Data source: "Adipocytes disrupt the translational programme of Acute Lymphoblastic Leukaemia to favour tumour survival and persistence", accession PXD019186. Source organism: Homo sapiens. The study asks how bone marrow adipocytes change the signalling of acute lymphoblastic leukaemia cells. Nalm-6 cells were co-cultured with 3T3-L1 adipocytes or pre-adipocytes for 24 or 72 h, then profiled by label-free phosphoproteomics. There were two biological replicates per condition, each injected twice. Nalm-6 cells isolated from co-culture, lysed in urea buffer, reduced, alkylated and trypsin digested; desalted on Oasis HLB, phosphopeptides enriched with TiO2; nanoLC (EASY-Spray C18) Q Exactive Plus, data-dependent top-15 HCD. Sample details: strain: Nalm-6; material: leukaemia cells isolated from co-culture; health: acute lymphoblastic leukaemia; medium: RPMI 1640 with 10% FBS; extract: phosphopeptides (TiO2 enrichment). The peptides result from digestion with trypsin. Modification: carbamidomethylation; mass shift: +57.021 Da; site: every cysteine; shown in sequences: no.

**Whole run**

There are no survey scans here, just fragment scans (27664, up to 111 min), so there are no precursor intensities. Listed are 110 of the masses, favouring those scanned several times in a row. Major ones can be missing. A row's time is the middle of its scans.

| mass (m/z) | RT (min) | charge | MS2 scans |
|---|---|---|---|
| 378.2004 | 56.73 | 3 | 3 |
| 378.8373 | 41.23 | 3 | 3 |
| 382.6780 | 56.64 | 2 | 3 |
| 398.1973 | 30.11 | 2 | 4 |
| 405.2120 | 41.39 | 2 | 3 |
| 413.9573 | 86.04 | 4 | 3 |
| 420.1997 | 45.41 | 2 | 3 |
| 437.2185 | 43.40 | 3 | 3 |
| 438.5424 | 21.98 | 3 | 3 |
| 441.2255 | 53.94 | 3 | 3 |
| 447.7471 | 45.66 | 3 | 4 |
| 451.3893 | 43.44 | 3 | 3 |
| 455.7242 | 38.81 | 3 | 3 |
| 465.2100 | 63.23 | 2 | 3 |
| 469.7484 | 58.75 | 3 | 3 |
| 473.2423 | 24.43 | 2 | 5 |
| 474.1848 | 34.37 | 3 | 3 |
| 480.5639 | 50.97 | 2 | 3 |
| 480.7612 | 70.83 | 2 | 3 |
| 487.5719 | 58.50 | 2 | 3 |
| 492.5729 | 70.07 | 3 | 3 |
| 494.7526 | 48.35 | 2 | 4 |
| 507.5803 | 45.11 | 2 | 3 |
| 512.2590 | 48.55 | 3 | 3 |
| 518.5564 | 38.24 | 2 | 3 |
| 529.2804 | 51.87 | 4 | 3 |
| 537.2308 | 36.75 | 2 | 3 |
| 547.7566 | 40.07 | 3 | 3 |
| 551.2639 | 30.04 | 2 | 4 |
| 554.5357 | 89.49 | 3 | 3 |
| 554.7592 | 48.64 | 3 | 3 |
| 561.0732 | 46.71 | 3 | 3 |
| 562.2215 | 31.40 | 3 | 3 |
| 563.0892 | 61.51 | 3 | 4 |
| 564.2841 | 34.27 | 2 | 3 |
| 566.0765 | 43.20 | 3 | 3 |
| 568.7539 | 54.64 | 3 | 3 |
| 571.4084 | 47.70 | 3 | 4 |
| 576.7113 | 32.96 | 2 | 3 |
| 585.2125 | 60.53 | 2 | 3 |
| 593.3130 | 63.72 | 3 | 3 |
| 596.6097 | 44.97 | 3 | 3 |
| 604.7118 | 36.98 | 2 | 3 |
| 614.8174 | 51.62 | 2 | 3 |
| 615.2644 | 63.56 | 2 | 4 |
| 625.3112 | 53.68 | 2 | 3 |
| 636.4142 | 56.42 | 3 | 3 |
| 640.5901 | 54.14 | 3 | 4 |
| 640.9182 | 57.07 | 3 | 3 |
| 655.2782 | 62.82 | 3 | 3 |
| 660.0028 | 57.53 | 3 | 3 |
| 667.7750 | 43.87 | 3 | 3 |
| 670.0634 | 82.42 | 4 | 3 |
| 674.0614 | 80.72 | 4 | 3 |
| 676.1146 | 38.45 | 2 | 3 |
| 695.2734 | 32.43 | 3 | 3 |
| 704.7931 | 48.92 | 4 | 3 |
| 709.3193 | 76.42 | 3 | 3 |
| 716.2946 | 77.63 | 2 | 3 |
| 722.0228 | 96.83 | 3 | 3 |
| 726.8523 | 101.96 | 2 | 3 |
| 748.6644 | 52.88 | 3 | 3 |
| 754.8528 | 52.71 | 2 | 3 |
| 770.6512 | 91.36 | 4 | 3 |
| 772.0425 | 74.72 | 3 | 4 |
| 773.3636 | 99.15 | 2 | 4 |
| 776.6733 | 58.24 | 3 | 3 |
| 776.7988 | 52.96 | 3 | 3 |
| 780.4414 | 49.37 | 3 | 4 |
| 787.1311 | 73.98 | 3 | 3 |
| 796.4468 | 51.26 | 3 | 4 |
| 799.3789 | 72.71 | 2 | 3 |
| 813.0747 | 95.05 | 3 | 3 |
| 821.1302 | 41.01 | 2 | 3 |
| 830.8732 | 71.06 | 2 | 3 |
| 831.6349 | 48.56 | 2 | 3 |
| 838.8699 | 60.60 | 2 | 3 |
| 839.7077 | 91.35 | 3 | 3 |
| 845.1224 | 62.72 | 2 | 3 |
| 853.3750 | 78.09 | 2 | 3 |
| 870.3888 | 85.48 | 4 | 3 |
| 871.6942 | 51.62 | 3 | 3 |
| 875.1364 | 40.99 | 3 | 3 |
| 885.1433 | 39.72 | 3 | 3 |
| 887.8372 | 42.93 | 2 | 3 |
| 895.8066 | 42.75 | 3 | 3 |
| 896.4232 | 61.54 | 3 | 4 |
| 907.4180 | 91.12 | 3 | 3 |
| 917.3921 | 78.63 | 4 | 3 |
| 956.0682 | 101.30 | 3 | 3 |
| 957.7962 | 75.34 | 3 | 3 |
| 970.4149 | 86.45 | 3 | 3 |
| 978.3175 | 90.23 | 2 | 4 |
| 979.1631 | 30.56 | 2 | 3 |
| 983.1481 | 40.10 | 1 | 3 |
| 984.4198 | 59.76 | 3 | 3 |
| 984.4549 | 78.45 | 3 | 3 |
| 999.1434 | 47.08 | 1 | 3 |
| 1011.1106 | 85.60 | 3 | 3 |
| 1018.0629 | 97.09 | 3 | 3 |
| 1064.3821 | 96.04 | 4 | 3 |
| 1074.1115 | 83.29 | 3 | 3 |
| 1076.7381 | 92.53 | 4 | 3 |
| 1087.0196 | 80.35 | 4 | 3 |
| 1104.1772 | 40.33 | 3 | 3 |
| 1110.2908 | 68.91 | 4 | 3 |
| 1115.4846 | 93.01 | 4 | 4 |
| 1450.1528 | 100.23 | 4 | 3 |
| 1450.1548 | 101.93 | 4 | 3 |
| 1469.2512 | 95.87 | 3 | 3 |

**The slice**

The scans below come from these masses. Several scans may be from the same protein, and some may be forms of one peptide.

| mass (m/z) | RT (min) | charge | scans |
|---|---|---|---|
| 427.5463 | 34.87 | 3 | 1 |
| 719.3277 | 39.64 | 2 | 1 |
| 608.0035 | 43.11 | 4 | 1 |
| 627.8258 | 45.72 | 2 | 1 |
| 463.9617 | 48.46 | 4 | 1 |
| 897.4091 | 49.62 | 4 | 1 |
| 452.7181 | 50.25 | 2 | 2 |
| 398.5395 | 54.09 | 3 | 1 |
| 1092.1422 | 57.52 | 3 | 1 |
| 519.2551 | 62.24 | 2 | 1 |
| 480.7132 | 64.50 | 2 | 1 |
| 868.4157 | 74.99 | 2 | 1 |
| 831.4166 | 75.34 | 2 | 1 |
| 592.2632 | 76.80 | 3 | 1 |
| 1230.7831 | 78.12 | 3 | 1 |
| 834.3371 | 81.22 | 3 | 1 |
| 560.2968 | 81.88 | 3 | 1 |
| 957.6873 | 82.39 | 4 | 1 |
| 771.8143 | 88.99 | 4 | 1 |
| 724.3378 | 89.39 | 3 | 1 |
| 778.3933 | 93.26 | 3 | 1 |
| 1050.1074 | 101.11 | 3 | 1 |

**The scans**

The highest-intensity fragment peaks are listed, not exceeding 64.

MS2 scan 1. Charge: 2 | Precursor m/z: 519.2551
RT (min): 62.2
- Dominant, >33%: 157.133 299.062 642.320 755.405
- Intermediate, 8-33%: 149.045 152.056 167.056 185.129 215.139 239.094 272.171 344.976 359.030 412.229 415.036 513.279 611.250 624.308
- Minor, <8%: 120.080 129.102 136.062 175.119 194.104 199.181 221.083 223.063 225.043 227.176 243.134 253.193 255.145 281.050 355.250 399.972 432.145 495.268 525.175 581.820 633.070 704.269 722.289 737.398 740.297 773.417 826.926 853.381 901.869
ID: ALLETAS[Phospho]PR (95%)
From: Centromere protein T (CENPT, Q96BT3)
Ion assignments: a(2) (157.133) | y(1) (175.119) | b(2) (185.129) | LL-CO internal (199.181) | LE-CO internal (215.139) | LL internal (227.176) | LE internal (243.134) | y(2)-NH3 (255.145) | y(2) (272.171) | y(4)-H3PO4 (412.229) | y(5)-H3PO4 (513.279) | y(5) (611.250) | y(6)-H3PO4 (642.320) | y(6)-H2O (722.289) | y(6) (740.297) | y(7)-H3PO4 (755.405) | y(7) (853.381)

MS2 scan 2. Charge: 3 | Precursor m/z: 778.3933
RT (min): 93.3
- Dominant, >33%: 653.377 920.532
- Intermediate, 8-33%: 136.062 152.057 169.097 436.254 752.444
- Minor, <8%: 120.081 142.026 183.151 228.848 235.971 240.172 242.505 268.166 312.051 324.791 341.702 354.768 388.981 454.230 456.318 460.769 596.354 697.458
ID: VS[Phospho]PGLPSPNLENGAPAVGPVQPR (85%); alternatively VSPGLPS[Phospho]PNLENGAPAVGPVQPR (5%)
Positional isomers that this scan does not fully resolve.
From: LIM domain-containing protein 1 (LIMD1, Q9UGP4)
Ion assignments (first sequence): b(2)-H3PO4 (169.097) | PGL internal (268.166) | b(5)-H3PO4 (436.254) | PNLE internal (454.230) | y(9)^2 (460.769) | y(5) (596.354) | y(6) (653.377) | y(7) (752.444) | y(9) (920.532)

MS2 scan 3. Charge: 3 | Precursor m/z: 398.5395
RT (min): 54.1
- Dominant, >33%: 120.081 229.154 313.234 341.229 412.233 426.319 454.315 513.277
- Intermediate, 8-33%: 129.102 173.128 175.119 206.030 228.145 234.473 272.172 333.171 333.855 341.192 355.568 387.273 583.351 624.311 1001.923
Relative to scan 1, the neutral mass is about 156.10 Da heavier. Shared peaks include scan 1's y(1) and y(2). Moved by the same mass: scan 1's b(2) to 341.229 (b(3) here).
ID: RALLETAS[Phospho]PR (98%)
From: Centromere protein T (CENPT, Q96BT3)
Ion assignments: y(1) (175.119) | b(2) (228.145) | y(2) (272.172) | a(3) (313.234) | y(3)-H3PO4 (341.192) | b(3) (341.229) | y(4)-H3PO4 (412.233) | a(4) (426.319) | b(4) (454.315) | y(5)-H3PO4 (513.277) | b(5) (583.351)

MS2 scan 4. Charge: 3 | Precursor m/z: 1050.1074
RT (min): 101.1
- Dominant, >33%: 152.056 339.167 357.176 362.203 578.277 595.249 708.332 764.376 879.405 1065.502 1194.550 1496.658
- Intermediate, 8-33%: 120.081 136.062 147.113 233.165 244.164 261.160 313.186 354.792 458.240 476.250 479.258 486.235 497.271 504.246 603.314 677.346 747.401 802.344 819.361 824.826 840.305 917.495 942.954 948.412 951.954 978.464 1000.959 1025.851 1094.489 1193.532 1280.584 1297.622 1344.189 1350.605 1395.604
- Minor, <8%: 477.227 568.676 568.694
ID: LFSGTQIS[Phospho]TIAES[Phospho]EDSQESVDSVTDSQK (20%); alternatively LFSGTQIS[Phospho]TIAESEDS[Phospho]QESVDSVTDSQK (15%); alternatively LFSGTQISTIAES[Phospho]EDS[Phospho]QESVDSVTDSQK (10%); alternatively LFSGTQIST[Phospho]IAES[Phospho]EDSQESVDSVTDSQK (10%); alternatively none of these (45%)
Positional isomers that this scan does not fully resolve.
From: Isoform 2 of Cyclic AMP-responsive element-binding protein 1 (CREB1, P16220-1) (or a close relative), if the peptide is right
Ion assignments (first sequence): imm F (120.081) | y(1) (147.113) | a(2) (233.165) | b(2) (261.160) | y(3) (362.203) | y(4) (477.227) | y(5) (578.277) | y(6) (677.346) | b(7) (747.401) | y(7) (764.376) | y(8) (879.405) | y(9) (978.464) | y(10) (1065.502) | y(11) (1194.550) | y(26)-H3PO4^2 (1395.604)

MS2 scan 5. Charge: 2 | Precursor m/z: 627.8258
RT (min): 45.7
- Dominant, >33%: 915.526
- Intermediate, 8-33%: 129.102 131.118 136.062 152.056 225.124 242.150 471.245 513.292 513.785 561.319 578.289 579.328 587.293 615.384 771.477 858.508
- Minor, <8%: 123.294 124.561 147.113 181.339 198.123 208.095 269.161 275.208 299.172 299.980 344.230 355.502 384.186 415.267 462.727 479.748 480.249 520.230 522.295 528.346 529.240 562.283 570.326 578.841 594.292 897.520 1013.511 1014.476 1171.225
ID: LQGSGVSLAS[Phospho]KK (98%)
From: Neuroblast differentiation-associated protein AHNAK (AHNAK, Q09666)
Ion assignments: y(1)-H2O (129.102) | y(1) (147.113) | b(2)-NH3 (225.124) | b(2) (242.150) | y(2) (275.208) | b(3) (299.172) | y(3)-H3PO4 (344.230) | y(4)-H3PO4 (415.267) | y(11)-H3PO4^2 (522.295) | y(5)-H3PO4 (528.346) | y(11)-H2O^2 (562.283) | prec-H3PO4^2 (578.841) | y(6)-H3PO4 (615.384) | y(8)-H3PO4 (771.477) | y(9)-H3PO4 (858.508) | y(10)-H3PO4 (915.526) | y(10) (1013.511)

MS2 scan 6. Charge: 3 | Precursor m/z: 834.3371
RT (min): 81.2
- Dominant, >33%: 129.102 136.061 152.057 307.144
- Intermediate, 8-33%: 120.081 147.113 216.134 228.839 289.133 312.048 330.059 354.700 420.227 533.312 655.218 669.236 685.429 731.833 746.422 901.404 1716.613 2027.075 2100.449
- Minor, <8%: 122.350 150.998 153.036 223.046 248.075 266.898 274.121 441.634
ID: FS[Phospho]KPPEDDDANS[Phospho]YENVLICK (65%); alternatively FS[Phospho]KPPEDDDANSY[Phospho]ENVLICK (15%); alternatively FSKPPEDDDANS[Phospho]Y[Phospho]ENVLICK (10%)
Positional isomers that this scan does not fully resolve.
From: Linker for activation of T-cells family member 2 (LAT2, Q9GZY6)
Ion assignments (first sequence): imm F (120.081) | y(1)-H2O (129.102) | y(1) (147.113) | y(2)-H2O (289.133) | y(2) (307.144) | y(3) (420.227) | y(4) (533.312) | PPEDDD internal (669.236) | y(6) (746.422)

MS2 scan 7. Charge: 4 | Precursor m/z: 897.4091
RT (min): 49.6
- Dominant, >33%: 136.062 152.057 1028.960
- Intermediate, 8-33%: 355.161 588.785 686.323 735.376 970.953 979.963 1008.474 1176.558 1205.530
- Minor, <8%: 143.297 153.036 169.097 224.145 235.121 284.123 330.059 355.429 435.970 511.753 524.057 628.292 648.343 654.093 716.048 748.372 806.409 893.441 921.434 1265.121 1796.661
ID: RAGSSASS[Phospho]PPSASSSPHPSAAVPAADPADSASGSSNKR (25%); alternatively RAGSSASSPPSASSS[Phospho]PHPSAAVPAADPADSASGSSNKR (5%); alternatively RAGSSAS[Phospho]SPPSASSSPHPSAAVPAADPADSASGSSNKR (5%); alternatively RAGS[Phospho]SASSPPSASSSPHPSAAVPAADPADSASGSSNKR (5%); alternatively none of these (60%)
Positional isomers that this scan does not fully resolve.
From: Terminal nucleotidyltransferase 4B (TENT4B, Q8NDF8), if the peptide is right
Ion assignments (first sequence): PA internal (169.097) | PH internal (235.121) | ADP internal (284.123) | PAAD internal (355.161) | y(12)^2 (588.785) | y(6) (648.343) | b(8)-H3PO4 (686.323) | y(7) (735.376) | y(8) (806.409) | y(9) (893.441) | y(20)-NH3^2 (921.434) | b(22)-H3PO4^2 (979.963) | y(10) (1008.474) | b(22)^2 (1028.960) | y(12) (1176.558)

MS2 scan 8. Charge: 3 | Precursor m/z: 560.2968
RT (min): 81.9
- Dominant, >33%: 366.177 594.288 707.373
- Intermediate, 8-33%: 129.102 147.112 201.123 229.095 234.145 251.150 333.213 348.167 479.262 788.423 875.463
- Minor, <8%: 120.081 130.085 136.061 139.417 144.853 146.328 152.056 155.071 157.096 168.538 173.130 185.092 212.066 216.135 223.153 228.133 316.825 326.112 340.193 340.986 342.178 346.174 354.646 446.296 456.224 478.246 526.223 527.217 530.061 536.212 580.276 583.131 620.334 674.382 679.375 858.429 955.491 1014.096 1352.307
ID: DIHLDLPSNNNLVSK (99%)
From: Protein SON (SON, P18583)
Ion assignments: y(1)-H2O (129.102) | y(1)-NH3 (130.085) | y(1) (147.112) | PS-CO internal (157.096) | PS internal (185.092) | a(2) (201.123) | y(2)-H2O (216.135) | IH-CO internal (223.153) | NL internal (228.133) | NN internal (229.095) | y(2) (234.145) | IH internal (251.150) | y(3) (333.213) | NNL internal (342.178) | b(3)-H2O (348.167) | b(3) (366.177) | y(4) (446.296) | y(9)-NH3^2 (478.246) | b(4) (479.262) | PSNNN internal (527.217) | b(5) (594.288) | y(6) (674.382) | a(6) (679.375) | b(6) (707.373) | y(7) (788.423) | y(8)-NH3 (858.429) | y(8) (875.463) | y(9)-NH3 (955.491)

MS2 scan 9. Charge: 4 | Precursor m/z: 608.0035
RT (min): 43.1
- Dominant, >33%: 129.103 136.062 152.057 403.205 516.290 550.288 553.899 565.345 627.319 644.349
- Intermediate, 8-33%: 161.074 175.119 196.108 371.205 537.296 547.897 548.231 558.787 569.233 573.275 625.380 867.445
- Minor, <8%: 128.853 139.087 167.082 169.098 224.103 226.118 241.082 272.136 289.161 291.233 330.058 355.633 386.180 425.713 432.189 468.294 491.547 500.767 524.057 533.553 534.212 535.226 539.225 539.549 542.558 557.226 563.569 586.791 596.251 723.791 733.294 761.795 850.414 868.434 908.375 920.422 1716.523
ID: GMKDDKEEEEDGTGS[Phospho]PQLNNR (45%); alternatively GMKDDKEEEEDGT[Phospho]GSPQLNNR (45%)
Positional isomers that this scan does not fully resolve.
From: Beta-arrestin-1 (ARRB1, P49407)
Ion assignments (first sequence): a(2) (161.074) | y(1) (175.119) | y(2)-NH3 (272.136) | y(2) (289.161) | y(6)^2 (371.205) | y(3)-NH3 (386.180) | y(3) (403.205) | b(4) (432.189) | y(4) (516.290) | b(10)^2 (596.251) | y(5)-NH3 (627.319) | y(5) (644.349) | b(13)-H2O^2 (723.791) | y(8)-H3PO4 (867.445) | b(17)-H3PO4^2 (908.375)

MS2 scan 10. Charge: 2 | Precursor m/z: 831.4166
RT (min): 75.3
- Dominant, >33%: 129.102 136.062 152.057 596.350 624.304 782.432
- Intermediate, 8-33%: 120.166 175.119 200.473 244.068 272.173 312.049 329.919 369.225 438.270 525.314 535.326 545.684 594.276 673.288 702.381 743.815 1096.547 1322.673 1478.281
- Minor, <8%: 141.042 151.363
ID: KILNDLS[Phospho]SDAPGVPR (45%); alternatively KILNDLSS[Phospho]DAPGVPR (45%)
Positional isomers that this scan does not fully resolve.
From: Isoform 2 of Cyclic AMP-responsive element-binding protein 1 (CREB1, P16220-1) (or a close relative)
Ion assignments (first sequence): y(1) (175.119) | y(2) (272.173) | y(5) (525.314) | y(6) (596.350) | prec-H3PO4^2 (782.432) | y(13)-H3PO4 (1322.673)

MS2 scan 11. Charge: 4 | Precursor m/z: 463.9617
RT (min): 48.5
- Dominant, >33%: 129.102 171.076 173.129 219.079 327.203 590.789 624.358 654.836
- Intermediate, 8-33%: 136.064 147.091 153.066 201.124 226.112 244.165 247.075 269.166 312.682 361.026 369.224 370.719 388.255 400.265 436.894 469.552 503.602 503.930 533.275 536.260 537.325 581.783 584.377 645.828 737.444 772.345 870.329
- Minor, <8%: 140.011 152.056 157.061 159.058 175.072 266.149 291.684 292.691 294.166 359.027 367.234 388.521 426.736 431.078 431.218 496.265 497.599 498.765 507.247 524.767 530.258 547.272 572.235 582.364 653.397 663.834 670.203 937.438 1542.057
ID: DMSLKDS[Phospho]GSDLSHRPK (95%)
From: Histone acetyltransferase KAT7 (KAT7, O95251)
Ion assignments: y(1)-H2O (129.102) | a(2) (219.079) | y(2) (244.165) | b(2) (247.075) | y(4)^2 (269.166) | y(5)^2 (312.682) | y(6)^2 (369.224) | y(3) (400.265) | y(7)^2 (426.736) | y(12)^3 (469.552) | y(9)^2 (498.765) | y(13)^3 (507.247) | y(10)-H3PO4^2 (533.275) | y(14)^3 (536.260) | y(4) (537.325) | y(11)-H3PO4^2 (590.789) | y(5) (624.358) | y(12)-H3PO4^2 (654.836) | y(6) (737.444)

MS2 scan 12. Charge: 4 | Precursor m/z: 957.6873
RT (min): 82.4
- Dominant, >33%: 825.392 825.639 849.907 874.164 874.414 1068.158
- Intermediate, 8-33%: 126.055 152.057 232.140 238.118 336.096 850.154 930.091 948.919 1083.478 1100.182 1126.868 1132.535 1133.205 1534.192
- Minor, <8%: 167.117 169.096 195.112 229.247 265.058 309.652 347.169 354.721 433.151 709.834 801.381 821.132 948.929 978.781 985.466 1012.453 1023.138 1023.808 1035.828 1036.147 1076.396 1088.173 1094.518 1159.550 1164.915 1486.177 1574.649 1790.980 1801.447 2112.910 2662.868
ID: S[Phospho]PAPPPPAVFPAARPEPGDGLSSPAGGSYETGDRDDGR (90%)
From: Myocyte-specific enhancer factor 2D (MEF2D, Q14814)
Ion assignments: y(2) (232.140) | b(3)-H3PO4 (238.118) | b(2) (265.058) | y(5)^2 (309.652) | b(3) (336.096) | y(3) (347.169) | b(4) (433.151) | y(19)^2 (948.919) | y(29)^3 (978.781) | y(22)^2 (1083.478) | y(33)^3 (1100.182) | y(34)^3 (1132.535)

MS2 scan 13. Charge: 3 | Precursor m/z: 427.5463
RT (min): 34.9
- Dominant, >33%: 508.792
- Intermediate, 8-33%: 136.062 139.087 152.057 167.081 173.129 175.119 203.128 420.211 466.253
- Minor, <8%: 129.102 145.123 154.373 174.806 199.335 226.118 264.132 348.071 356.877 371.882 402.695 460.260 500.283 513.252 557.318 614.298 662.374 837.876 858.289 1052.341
ID: S[Phospho]PPTRPVPGHR (99%)
From: Protein sprouty homolog 1 (SPRY1, O43609)
Ion assignments: b(2)-H3PO4 (167.081) | y(1) (175.119) | b(3)-H3PO4 (264.132) | y(10)^3 (371.882) | y(8)^2 (460.260) | y(4) (466.253) | y(9)-NH3^2 (500.283) | y(9)^2 (508.792) | y(10)^2 (557.318) | y(6) (662.374)

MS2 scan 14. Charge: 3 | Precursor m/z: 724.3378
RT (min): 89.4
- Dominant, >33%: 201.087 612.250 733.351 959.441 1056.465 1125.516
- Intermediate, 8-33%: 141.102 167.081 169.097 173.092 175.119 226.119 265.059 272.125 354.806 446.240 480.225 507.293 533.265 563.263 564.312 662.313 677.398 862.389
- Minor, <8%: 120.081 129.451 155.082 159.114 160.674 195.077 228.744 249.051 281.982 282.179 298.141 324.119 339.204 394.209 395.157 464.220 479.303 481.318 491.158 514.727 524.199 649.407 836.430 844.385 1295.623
ID: AEAPAGPALGLPS[Phospho]PEAESGVDR (99%)
From: Nuclear cap-binding protein subunit 3 (NCBP3, Q53F19)
Ion assignments: AP-CO internal (141.102) | GP internal (155.082) | AP internal (169.097) | a(2) (173.092) | y(1) (175.119) | b(2) (201.087) | PAG internal (226.119) | PS[Phospho] internal (265.059) | b(3) (272.125) | EAP internal (298.141) | GPAL internal (339.204) | PAGPA internal (394.209) | y(4) (446.240) | y(9)^2 (480.225) | PS[Phospho]PE internal (491.158) | PAGPAL internal (507.293) | y(10)-H3PO4^2 (514.727) | y(5) (533.265) | y(11)-H3PO4^2 (563.263) | y(11)^2 (612.250) | y(6) (662.313) | y(7) (733.351) | y(8)-H2O (844.385) | y(8) (862.389) | y(9) (959.441) | y(11)-H3PO4 (1125.516) | y(13)-H3PO4 (1295.623)

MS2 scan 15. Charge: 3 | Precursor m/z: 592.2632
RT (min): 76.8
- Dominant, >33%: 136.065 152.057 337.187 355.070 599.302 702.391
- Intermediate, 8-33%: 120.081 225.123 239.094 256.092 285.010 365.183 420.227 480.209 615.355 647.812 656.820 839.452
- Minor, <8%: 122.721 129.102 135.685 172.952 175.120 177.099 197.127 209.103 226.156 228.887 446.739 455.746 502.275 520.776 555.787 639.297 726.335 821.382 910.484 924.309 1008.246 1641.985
ID: [Gln->pyro-Glu]-QLS[Phospho]ADSAEAHSLNVNR (98%)
From: Serine/threonine-protein kinase SIK3 (SIK3, Q9Y2K2)
Ion assignments: y(1) (175.120) | a(2) (197.127) | AH internal (209.103) | b(2) (225.123) | b(4)-H3PO4 (365.183) | y(7)^2 (420.227) | y(8)-H2O^2 (446.739) | y(8)^2 (455.746) | b(5)-H3PO4 (480.209) | y(4) (502.275) | y(10)^2 (555.787) | y(11)^2 (599.302) | y(5) (615.355) | y(12)-H2O^2 (647.812) | y(12)^2 (656.820) | y(6) (702.391) | y(7) (839.452) | y(8) (910.484)

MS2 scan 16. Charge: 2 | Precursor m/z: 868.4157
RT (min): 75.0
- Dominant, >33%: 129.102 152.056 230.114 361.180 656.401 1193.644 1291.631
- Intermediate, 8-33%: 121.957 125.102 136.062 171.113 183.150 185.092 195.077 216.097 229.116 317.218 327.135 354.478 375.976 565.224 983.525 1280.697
ID: TQQSPISNGS[Phospho]PELGIK (60%); alternatively TQQSPIS[Phospho]NGSPELGIK (30%)
Positional isomers that this scan does not fully resolve.
From: ETS-related transcription factor Elf-2 (ELF2, Q15723)
Ion assignments (first sequence): y(1)-H2O (129.102) | b(2) (230.114) | y(3) (317.218) | y(6) (656.401) | y(10)-H3PO4 (983.525) | y(12)-H3PO4 (1193.644) | y(13)-H3PO4 (1280.697) | y(12) (1291.631)

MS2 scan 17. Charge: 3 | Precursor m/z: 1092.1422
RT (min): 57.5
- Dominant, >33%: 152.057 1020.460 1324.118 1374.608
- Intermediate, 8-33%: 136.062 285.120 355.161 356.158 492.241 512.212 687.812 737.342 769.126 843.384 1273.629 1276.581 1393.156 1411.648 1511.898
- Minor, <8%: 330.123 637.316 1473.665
ID: AGSSASS[Phospho]PPSASSSPHPSAAVPAADPADSASGSSNK (25%); alternatively AGSS[Phospho]ASSPPSASSSPHPSAAVPAADPADSASGSSNK (10%); alternatively AGS[Phospho]SASSPPSASSSPHPSAAVPAADPADSASGSSNK (10%); alternatively none of these (55%)
Positional isomers that this scan does not fully resolve.
From: Terminal nucleotidyltransferase 4B (TENT4B, Q8NDF8), if the peptide is right
Ion assignments (first sequence): b(4)-H2O (285.120) | PAAD internal (355.161) | b(5)-H2O (356.158) | y(5) (492.241) | y(15)^2 (687.812) | y(8) (737.342) | y(19)-NH3^2 (843.384) | y(11) (1020.460) | y(29)^2 (1324.118) | y(15) (1374.608) | y(16) (1473.665)

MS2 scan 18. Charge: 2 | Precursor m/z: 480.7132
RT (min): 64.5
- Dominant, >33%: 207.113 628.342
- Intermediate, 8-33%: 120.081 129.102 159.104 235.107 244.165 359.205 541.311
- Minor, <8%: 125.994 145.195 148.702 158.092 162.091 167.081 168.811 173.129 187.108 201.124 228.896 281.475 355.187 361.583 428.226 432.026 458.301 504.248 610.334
ID: SFSIS[Phospho]PSR (85%); alternatively none of these (15%)
From: Protein SON (SON, P18583)
Ion assignments: imm F (120.081) | y(1)-NH3 (158.092) | SI-CO internal (173.129) | SI internal (201.124) | a(2) (207.113) | b(2) (235.107) | y(3) (359.205) | y(4)-H3PO4 (428.226) | b(5)-H3PO4 (504.248) | y(5)-H3PO4 (541.311) | y(6)-H3PO4 (628.342)

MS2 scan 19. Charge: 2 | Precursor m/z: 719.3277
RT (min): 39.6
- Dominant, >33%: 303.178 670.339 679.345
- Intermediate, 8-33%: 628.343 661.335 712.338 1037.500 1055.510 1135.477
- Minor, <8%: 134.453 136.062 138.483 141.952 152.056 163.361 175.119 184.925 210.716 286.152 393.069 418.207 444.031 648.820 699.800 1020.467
ID: ASSSGPRS[Phospho]PLDQR (80%); alternatively ASS[Phospho]SGPRSPLDQR (5%); alternatively none of these (15%)
Positional isomers that this scan does not fully resolve.
From: Chromodomain-helicase-DNA-binding protein 1 (CHD1, O14646)
Ion assignments (first sequence): y(1) (175.119) | y(2)-NH3 (286.152) | y(2) (303.178) | y(3) (418.207) | y(5) (628.343) | prec-H3PO4^2 (670.339) | b(8)-H3PO4 (712.338) | b(10) (1020.467) | b(11)-H3PO4 (1037.500) | b(11) (1135.477)

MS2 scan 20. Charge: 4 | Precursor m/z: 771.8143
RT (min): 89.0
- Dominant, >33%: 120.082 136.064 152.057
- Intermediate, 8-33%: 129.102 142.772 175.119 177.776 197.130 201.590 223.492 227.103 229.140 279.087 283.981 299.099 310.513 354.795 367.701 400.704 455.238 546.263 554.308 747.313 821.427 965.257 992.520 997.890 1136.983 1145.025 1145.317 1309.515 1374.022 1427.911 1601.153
ID: FGIHVYQFPECDS[Phospho]DEDEDFKQQDR (90%)
From: Septin-5 (SEPTIN5, Q99719)
Ion assignments: imm F (120.082) | y(1) (175.119) | b(4) (455.238) | y(4) (546.263) | b(5) (554.308) | prec-H3PO4^4 (747.313) | y(6) (821.427) | y(16)-H3PO4^2 (997.890)

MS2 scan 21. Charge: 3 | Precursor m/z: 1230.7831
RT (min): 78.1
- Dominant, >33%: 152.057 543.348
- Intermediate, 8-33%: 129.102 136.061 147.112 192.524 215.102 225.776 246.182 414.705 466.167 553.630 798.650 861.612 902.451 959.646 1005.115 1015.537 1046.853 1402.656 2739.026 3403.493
ID: VDEEDS[Phospho]DEESHHDEMS[Phospho]EQEEELEDDPTVVK (20%); alternatively VDEEDSDEES[Phospho]HHDEMS[Phospho]EQEEELEDDPTVVK (20%); alternatively VDEEDS[Phospho]DEES[Phospho]HHDEMSEQEEELEDDPTVVK (20%); alternatively none of these (40%)
Positional isomers that this scan does not fully resolve.
From: Mitochondrial transcription rescue factor 1 (MTRES1, Q9P0P8), if the peptide is right
Ion assignments (first sequence): y(1)-H2O (129.102) | y(1) (147.112) | b(2) (215.102) | y(2) (246.182) | y(5) (543.348) | y(8) (902.451) | y(9) (1015.537) | y(12) (1402.656)

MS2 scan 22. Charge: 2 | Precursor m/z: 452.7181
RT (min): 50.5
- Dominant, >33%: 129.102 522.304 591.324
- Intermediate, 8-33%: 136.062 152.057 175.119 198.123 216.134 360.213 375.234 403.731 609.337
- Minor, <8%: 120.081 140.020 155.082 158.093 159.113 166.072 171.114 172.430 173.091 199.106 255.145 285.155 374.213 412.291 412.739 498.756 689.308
ID: SKS[Phospho]FSLR (90%)
From: LIM domain-containing protein 2 (LIMD2, Q9BT23)
Ion assignments: imm F (120.081) | y(1)-NH3 (158.093) | y(1) (175.119) | b(2)-H2O (198.123) | b(2)-NH3 (199.106) | b(2) (216.134) | b(3)-H3PO4 (285.155) | y(6)-H3PO4^2 (360.213) | y(3) (375.234) | prec-H3PO4^2 (403.731) | y(4) (522.304) | y(5)-H3PO4 (591.324) | y(5) (689.308)

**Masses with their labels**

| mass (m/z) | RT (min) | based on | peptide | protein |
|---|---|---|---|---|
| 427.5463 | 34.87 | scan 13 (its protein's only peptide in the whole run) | S[Phospho]PPTRPVPGHR | SPRY1 (rests on one peptide) |
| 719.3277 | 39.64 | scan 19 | ASSSGPRS[Phospho]PLDQR (site uncertain) | CHD1 |
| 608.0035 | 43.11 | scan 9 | GMKDDKEEEEDGTGS[Phospho]PQLNNR (site uncertain) | ARRB1 |
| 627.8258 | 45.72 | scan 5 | LQGSGVSLAS[Phospho]KK | AHNAK |
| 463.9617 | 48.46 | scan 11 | DMSLKDS[Phospho]GSDLSHRPK | KAT7 |
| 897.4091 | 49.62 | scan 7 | RAGSSASS[Phospho]PPSASSSPHPSAAVPAADPADSASGSSNKR (only a guess) | TENT4B, if the peptide is right |
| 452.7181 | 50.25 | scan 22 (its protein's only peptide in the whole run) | SKS[Phospho]FSLR | LIMD2 (rests on one peptide) |
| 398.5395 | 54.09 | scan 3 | RALLETAS[Phospho]PR | CENPT |
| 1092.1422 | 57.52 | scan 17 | AGSSASS[Phospho]PPSASSSPHPSAAVPAADPADSASGSSNK (only a guess) | TENT4B, if the peptide is right |
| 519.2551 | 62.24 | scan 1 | ALLETAS[Phospho]PR | CENPT |
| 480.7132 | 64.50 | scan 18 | SFSIS[Phospho]PSR | SON |
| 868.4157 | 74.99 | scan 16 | TQQSPISNGS[Phospho]PELGIK (site uncertain) | ELF2 |
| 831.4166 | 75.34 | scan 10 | KILNDLS[Phospho]SDAPGVPR (site uncertain) | CREB1 (or a close relative) |
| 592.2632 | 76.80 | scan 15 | [Gln->pyro-Glu]-QLS[Phospho]ADSAEAHSLNVNR | SIK3 |
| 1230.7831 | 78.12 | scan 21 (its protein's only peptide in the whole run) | VDEEDS[Phospho]DEESHHDEMS[Phospho]EQEEELEDDPTVVK (only a guess) | MTRES1, if the peptide is right (rests on one peptide) |
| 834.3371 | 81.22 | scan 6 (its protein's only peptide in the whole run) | FS[Phospho]KPPEDDDANS[Phospho]YENVLICK (site uncertain) | LAT2 (rests on one peptide) |
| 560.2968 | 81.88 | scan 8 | DIHLDLPSNNNLVSK | SON |
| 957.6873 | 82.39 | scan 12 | S[Phospho]PAPPPPAVFPAARPEPGDGLSSPAGGSYETGDRDDGR | MEF2D |
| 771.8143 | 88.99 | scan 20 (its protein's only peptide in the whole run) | FGIHVYQFPECDS[Phospho]DEDEDFKQQDR | SEPTIN5 (rests on one peptide) |
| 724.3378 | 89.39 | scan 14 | AEAPAGPALGLPS[Phospho]PEAESGVDR | NCBP3 |
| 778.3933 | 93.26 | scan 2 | VS[Phospho]PGLPSPNLENGAPAVGPVQPR (site uncertain) | LIMD1 |
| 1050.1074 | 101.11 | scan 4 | LFSGTQIS[Phospho]TIAES[Phospho]EDSQESVDSVTDSQK (only a guess) | CREB1 (or a close relative), if the peptide is right |

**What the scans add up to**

- Scans 1 and 3: 2 peptides of Centromere protein T (CENPT, Q96BT3). These scans cover residues 40-49 of its 561 residues.
- Scans 8 and 18: 2 peptides of Protein SON (SON, P18583). These scans cover residues 1663-1677 and 1948-1955 of its 2426 residues.